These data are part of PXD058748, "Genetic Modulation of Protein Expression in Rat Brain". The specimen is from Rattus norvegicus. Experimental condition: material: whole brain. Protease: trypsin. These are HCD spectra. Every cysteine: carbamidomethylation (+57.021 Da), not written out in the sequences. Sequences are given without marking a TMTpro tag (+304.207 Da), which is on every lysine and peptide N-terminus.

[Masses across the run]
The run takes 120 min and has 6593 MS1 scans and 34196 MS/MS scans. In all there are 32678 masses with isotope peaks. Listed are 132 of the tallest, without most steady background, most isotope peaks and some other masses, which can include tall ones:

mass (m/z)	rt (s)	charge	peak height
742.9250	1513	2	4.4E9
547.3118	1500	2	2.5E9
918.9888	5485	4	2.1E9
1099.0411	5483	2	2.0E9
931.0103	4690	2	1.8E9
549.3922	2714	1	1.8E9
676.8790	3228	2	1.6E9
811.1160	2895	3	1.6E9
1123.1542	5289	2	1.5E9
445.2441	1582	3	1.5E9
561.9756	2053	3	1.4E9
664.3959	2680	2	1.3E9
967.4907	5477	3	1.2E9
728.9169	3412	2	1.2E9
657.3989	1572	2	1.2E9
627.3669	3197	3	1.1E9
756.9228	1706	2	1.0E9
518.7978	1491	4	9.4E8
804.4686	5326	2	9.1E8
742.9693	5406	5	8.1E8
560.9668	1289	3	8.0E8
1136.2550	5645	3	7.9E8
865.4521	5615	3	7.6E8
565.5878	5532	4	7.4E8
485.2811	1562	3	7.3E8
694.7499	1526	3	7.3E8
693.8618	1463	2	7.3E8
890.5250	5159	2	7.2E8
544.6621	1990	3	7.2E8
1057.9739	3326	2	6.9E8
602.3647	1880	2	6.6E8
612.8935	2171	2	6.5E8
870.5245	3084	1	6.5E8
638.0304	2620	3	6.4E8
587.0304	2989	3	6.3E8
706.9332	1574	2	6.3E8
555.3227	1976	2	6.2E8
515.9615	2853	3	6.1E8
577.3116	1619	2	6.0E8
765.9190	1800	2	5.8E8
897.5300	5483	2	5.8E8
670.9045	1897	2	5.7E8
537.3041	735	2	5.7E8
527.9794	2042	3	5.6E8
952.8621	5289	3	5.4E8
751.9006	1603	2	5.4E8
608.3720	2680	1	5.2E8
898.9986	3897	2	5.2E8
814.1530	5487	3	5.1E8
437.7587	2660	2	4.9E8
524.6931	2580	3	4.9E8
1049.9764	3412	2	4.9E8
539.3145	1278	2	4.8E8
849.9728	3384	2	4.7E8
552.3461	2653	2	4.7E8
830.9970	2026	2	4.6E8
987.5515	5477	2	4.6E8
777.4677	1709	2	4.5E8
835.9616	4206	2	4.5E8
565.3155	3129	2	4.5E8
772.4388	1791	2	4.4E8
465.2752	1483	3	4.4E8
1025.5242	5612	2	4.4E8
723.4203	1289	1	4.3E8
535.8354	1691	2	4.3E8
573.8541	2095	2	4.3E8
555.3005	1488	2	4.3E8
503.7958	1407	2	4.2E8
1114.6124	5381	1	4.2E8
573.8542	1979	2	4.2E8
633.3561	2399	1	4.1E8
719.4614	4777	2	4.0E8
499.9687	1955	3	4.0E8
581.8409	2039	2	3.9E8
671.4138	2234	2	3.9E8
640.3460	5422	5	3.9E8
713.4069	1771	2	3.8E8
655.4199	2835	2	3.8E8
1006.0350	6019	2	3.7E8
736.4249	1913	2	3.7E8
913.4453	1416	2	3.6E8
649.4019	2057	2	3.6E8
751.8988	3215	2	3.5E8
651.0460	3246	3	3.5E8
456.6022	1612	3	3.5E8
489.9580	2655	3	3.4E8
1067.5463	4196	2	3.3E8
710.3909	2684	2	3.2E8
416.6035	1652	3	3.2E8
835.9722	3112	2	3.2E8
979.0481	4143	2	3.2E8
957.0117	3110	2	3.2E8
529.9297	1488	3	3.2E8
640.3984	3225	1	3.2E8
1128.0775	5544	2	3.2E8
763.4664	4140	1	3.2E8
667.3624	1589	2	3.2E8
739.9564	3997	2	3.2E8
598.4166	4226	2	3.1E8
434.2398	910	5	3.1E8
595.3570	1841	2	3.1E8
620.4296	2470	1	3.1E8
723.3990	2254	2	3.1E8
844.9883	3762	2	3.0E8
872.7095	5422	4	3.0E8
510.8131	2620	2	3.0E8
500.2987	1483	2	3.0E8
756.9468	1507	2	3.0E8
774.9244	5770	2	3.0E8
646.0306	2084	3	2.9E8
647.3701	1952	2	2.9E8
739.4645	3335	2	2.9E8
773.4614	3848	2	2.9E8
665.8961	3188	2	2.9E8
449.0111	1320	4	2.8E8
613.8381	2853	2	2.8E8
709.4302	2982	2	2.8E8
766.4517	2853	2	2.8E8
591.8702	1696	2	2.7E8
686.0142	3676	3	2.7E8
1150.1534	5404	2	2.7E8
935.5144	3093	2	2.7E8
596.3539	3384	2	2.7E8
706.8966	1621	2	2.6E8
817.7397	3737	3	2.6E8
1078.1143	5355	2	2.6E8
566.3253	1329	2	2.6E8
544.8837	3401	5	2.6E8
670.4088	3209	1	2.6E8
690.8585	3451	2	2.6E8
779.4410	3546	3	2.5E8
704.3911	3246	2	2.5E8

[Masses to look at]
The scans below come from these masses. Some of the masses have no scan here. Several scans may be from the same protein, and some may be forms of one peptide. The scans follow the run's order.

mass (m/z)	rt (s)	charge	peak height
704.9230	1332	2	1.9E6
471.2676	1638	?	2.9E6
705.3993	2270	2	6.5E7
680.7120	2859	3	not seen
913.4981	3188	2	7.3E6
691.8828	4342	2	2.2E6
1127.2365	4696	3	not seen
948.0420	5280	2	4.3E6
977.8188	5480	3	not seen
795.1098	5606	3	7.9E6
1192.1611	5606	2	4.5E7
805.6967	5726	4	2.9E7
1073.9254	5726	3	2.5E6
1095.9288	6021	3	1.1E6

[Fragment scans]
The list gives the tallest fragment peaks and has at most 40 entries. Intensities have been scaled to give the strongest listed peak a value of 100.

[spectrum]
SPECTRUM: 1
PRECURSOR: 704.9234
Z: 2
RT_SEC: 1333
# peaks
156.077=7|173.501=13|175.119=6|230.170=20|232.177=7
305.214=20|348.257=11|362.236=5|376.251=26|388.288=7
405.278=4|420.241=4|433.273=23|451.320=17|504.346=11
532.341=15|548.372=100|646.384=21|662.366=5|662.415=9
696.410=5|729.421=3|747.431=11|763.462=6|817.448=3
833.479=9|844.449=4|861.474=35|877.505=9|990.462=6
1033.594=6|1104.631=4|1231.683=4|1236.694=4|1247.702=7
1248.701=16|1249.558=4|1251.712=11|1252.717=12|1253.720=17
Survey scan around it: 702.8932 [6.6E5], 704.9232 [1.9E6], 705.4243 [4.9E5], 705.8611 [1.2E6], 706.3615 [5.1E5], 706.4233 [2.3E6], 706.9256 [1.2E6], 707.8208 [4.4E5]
Identified fragments: 548.372 y2; 861.474 b6; 376.251 b1; 433.273 b2; 646.384 b4; 305.214 whole tag; 451.320 y1; 532.341 b3; 747.431 b5; 504.346 a3; 348.257 a1; 877.505 y5; 662.415 y3; 833.479 a6; 1033.594 y7; 763.462 y4; 696.410 parent-NH3++; 844.449 b6-NH3; 405.278 a2; 729.421 b5-H2O
Sequence: AGVNTNPK - 0.99
Protein: Thioredoxin reductase 2, mitochondrial (Txnrd2, Q9Z0J5)

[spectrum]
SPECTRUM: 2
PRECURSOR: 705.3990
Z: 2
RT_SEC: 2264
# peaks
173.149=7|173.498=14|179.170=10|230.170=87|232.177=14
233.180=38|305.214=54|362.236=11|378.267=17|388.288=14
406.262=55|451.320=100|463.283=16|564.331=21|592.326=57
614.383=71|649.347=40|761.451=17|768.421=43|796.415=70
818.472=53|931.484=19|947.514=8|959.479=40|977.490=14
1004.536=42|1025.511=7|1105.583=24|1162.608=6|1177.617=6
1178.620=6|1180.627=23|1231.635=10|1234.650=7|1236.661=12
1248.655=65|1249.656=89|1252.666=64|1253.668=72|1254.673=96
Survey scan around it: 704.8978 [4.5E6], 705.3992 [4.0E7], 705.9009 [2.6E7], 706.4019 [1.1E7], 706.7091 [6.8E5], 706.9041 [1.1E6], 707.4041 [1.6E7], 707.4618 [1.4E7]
Identified fragments: 451.320 y1; 614.383 y2; 796.415 b5; 592.326 b3; 406.262 b1; 305.214 whole tag; 818.472 y4; 768.421 a5; 1004.536 y6; 959.479 b6; 649.347 b4; 564.331 a3; 931.484 a6; 378.267 a1; 761.451 y3; 463.283 b2; 947.514 y5
Sequence: TGEGFYK - 0.99
Protein: Hydroxyacyl-coenzyme A dehydrogenase, mitochondrial (Hadh, Q9WVK7)

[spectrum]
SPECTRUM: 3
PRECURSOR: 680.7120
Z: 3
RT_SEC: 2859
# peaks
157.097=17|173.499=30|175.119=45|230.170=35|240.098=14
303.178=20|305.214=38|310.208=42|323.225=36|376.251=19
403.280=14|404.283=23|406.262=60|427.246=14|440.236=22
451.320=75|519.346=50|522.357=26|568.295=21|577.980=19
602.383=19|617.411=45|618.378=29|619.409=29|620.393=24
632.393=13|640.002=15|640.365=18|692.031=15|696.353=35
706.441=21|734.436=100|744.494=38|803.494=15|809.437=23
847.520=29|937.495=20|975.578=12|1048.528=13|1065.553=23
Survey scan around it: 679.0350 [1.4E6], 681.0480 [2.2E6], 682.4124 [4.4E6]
Identified fragments: 734.436 b4; 406.262 b1; 519.346 b2; 175.119 y1; 305.214 whole tag; 696.353 y5; 847.520 b5; 620.393 b3; 809.437 y6; 1065.553 y8; 440.236 y3; 706.441 a4; 568.295 y4; 303.178 y2; 937.495 y7; 602.383 b3-H2O; 1048.528 y8-NH3; 975.578 b6
Sequence: TITNLQQQIQQHQR - 0.99
Protein: Trinucleotide repeat containing adaptor 6C (Tnrc6c, D3ZRA6)

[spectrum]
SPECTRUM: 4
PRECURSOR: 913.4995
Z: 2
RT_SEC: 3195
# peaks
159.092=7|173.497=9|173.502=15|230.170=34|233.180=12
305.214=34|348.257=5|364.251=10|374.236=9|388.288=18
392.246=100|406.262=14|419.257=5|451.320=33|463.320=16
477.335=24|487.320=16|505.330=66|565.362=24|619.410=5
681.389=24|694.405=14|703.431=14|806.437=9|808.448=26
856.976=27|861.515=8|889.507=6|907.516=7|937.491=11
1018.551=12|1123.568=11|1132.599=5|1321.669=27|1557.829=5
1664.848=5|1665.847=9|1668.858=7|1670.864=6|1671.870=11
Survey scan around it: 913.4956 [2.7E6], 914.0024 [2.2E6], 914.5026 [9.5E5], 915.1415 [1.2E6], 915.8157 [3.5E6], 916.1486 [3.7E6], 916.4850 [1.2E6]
Identified fragments: 392.246 b1; 505.330 b2; 305.214 whole tag; 451.320 y1; 1321.669 y8; 808.448 y4; 477.335 a2; 565.362 y2; 487.320 b2-H2O; 694.405 y3; 703.431 b4; 1018.551 b6; 937.491 y5; 1123.568 y6; 364.251 a1; 861.515 a5; 159.092 imm(W); 889.507 b5; 1132.599 b7
Sequence: SLPTWENENK - 0.99
Protein: Cellular retinoic acid-binding protein 1 (Crabp1, P62966)

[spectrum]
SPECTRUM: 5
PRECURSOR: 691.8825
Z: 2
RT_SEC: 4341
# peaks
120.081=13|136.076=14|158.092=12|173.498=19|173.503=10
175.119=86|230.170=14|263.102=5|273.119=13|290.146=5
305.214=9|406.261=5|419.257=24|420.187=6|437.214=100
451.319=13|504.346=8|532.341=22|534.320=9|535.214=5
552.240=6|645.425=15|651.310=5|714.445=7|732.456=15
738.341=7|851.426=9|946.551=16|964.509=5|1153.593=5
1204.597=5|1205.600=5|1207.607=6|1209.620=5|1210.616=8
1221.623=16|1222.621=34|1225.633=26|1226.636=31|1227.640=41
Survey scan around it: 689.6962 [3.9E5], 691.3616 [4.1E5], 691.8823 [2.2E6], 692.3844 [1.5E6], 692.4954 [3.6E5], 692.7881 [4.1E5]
Identified fragments: 437.214 y3; 175.119 y1; 419.257 b1; 532.341 b2; 946.551 b6; 732.456 b4; 645.425 b3; 273.119 y2-NH3; 120.081 imm(F); 158.092 y1-NH3; 305.214 whole tag; 851.426 y7; 504.346 a2; 714.445 b4-H2O; 738.341 y6; 552.240 y4; 420.187 y3-NH3; 964.509 y8; 290.146 y2; 263.102 DF internal; 535.214 y4-NH3; 651.310 y5
Sequence: NLLSVDFDR - 0.99
Protein: Teneurin transmembrane protein 3 (Tenm3, A0ABK0M886)

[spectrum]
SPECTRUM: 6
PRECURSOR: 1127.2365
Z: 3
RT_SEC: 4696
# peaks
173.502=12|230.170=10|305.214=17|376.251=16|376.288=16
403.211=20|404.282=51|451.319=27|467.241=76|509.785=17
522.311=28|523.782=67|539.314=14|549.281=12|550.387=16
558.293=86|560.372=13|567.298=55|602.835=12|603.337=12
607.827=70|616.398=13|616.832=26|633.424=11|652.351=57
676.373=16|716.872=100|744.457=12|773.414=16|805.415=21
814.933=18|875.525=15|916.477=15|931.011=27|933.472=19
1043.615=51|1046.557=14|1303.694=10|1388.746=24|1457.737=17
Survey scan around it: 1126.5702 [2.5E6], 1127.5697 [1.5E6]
Identified fragments: 716.872 b10++; 558.293 b7-H2O++; 467.241 b5++; 607.827 b8-H2O++; 523.782 b6++; 652.351 b9++; 567.298 b7++; 451.319 y1; 616.832 b8++; 805.415 b4; 403.211 b4++; 933.472 b5; 814.933 b12-H2O++; 305.214 whole tag; 550.387 y2; 376.251 b1; 773.414 b11++; 676.373 b3; 1046.557 b6; 539.314 b2; 633.424 y3-CH4SO; 1303.694 b9
Sequence: AYHEQLSVAEITSSCFEPNSQM(+15.99)VK - 0.90
Protein: Tubulin alpha-8 chain (Tuba8, Q6AY56)

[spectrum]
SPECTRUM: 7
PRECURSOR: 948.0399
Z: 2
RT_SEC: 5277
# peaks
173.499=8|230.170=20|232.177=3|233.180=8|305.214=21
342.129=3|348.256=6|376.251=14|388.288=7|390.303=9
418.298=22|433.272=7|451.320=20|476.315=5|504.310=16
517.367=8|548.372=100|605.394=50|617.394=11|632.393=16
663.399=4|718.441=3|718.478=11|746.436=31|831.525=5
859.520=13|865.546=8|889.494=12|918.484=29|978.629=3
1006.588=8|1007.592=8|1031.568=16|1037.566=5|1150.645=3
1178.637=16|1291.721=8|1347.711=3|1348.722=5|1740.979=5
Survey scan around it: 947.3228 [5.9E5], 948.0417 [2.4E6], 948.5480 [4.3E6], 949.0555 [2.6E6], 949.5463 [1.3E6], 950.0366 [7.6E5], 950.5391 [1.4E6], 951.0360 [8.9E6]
Identified fragments: 548.372 y2; 746.436 b4; 418.298 b1; 305.214 whole tag; 451.320 y1; 632.393 b3; 859.520 b5; 889.494 y5; 390.303 a1; 1007.592 b6 M+1; 1006.588 b6; 517.367 b2; 831.525 a5; 663.399 y3; 718.441 a4; 342.129 PED internal; 1347.711 b9
Sequence: LVDNIFPEDPK - 0.99
Protein: EFR3 homolog A (Efr3a, A0ABK0LXL3)

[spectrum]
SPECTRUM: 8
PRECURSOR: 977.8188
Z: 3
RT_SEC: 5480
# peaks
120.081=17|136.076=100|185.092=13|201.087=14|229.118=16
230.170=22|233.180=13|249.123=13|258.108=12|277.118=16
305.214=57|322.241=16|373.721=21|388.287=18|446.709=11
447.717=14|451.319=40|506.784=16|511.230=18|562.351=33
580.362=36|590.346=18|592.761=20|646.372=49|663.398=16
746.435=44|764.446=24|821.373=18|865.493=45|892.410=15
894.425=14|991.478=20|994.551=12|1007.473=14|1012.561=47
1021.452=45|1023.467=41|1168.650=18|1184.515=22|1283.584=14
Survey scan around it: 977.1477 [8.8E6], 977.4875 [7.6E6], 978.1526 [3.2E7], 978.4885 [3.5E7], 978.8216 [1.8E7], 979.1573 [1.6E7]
Identified fragments: 136.076 imm(Y); 305.214 whole tag; 451.319 y1; 580.362 y2; 562.351 y2-H2O; 991.478 b7; 120.081 imm(F); 258.108 GAE internal
Sequence: WGDAGAEYVMESTGIFTTMEK - 0.60
Protein: a variant or close relative of Glyceraldehyde-3-phosphate dehydrogenase (Gapdh, P04797), if the peptide is right

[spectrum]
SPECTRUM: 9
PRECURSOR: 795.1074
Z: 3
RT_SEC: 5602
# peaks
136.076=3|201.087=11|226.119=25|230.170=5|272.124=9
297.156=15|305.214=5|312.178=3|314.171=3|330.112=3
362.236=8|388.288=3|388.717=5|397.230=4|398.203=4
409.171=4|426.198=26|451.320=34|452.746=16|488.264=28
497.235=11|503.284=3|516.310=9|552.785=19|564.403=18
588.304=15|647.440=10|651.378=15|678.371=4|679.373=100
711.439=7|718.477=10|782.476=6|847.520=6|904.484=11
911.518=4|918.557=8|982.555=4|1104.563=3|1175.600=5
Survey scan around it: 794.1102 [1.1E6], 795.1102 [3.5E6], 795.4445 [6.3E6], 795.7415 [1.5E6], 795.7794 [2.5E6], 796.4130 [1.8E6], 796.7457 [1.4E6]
Identified fragments: 679.373 b4; 451.320 y1; 426.198 PQAE internal; 226.119 PQ internal; 564.403 y2; 297.156 PQA internal; 651.378 a4; 904.484 b6; 497.235 PQAEA internal; 201.087 AE internal; 718.477 y4-CH4SO; 647.440 y3-CH4SO; 516.310 b3; 272.124 AEA internal; 362.236 b1; 918.557 y6-CH4SO; 711.439 y3; 782.476 y4; 847.520 y5-CH4SO; 1175.600 b9; 305.214 whole tag; 982.555 y6; 911.518 y5; 136.076 imm(Y); 1104.563 b8; 314.171 EAL internal
Sequence: GPGYPQAEALLAEAM(+15.99)LK - 0.99
Protein: Endophilin-A1 (Sh3gl2, O35179)

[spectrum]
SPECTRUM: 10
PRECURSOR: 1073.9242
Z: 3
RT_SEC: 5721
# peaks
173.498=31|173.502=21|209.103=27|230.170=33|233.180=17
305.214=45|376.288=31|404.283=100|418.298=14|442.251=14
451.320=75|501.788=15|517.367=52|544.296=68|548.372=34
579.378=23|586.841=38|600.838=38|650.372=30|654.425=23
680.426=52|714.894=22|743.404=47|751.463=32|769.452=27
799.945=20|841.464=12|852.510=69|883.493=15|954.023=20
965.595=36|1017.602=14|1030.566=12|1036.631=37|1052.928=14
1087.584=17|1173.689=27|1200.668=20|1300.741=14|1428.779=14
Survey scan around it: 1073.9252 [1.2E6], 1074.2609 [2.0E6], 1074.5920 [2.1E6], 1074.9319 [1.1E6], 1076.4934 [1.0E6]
Identified fragments: 404.283 b1; 451.320 y1; 852.510 y5; 544.296 b7++; 680.426 y3; 517.367 b2; 743.404 b11++; 305.214 whole tag; 600.838 b8++; 1036.631 y7; 965.595 y6; 751.463 y4; 376.288 a1; 650.372 b9++; 209.103 HA internal; 769.452 b4; 1173.689 y8; 654.425 b3; 579.378 y2; 714.894 b10++; 799.945 b12++; 1200.668 b8; 1087.584 b7; 883.493 b5; 1428.779 b10; 442.251 b5++; 1030.566 b6
Sequence: VIHDNFGIVEGLM(+15.99)TTVHAITATQK - 0.99
Protein: Glyceraldehyde-3-phosphate dehydrogenase (Gapdh, P04797)

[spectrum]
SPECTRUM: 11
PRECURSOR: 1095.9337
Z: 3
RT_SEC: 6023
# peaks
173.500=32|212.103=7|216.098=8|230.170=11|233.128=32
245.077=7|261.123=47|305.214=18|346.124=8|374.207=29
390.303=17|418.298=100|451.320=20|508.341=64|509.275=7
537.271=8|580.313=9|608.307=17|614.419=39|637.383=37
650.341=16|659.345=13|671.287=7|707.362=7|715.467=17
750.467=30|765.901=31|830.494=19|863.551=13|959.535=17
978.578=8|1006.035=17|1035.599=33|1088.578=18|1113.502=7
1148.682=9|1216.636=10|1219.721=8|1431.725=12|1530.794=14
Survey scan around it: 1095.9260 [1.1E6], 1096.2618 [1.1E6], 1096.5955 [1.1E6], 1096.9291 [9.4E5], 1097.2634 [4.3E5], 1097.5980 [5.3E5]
Identified fragments: 418.298 b1; 508.341 y2; 261.123 PY internal; 614.419 b3; 637.383 y3; 1035.599 y7; 233.128 PY-CO internal; 750.467 y4; 374.207 PYI internal; 451.320 y1; 830.494 b5; 1088.578 b7; 305.214 whole tag; 390.303 a1; 715.467 b4; 608.307 PYIYA internal; 959.535 b6; 1530.794 b11; 863.551 y5; 1431.725 b10; 1216.636 b8; 1148.682 y8; 978.578 y6; 216.098 TN internal; 537.271 PYIY internal; 1219.721 y9; 346.124 TDE internal; 245.077 DE internal; 671.287 PVTDEE internal
Sequence: IPVTDEEQTNVPYIYAIGDILEGK - 0.99
Protein: Thioredoxin reductase 1, cytoplasmic (Txnrd1, O89049)

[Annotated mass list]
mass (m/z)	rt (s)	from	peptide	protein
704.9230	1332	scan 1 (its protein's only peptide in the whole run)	AGVNTNPK	Txnrd2 (rests on one peptide)
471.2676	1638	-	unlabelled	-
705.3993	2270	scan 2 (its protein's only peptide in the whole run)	TGEGFYK	Hadh (rests on one peptide)
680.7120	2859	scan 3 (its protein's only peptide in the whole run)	TITNLQQQIQQHQR	Tnrc6c (rests on one peptide)
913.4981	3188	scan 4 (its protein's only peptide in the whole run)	SLPTWENENK	Crabp1 (rests on one peptide)
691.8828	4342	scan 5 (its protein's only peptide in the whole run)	NLLSVDFDR	Tenm3 (rests on one peptide)
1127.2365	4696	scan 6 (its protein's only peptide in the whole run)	AYHEQLSVAEITSSCFEPNSQM(+15.99)VK	Tuba8 (rests on one peptide)
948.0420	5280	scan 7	LVDNIFPEDPK	Efr3a
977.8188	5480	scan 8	WGDAGAEYVMESTGIFTTMEK (uncertain)	a variant or close relative of Gapdh, if the peptide is right
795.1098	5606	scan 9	GPGYPQAEALLAEAM(+15.99)LK	Sh3gl2
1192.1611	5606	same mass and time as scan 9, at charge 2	GPGYPQAEALLAEAM(+15.99)LK	Sh3gl2
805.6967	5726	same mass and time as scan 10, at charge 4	VIHDNFGIVEGLM(+15.99)TTVHAITATQK	Gapdh
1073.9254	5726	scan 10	VIHDNFGIVEGLM(+15.99)TTVHAITATQK	Gapdh
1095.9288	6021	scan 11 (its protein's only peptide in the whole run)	IPVTDEEQTNVPYIYAIGDILEGK	Txnrd1 (rests on one peptide)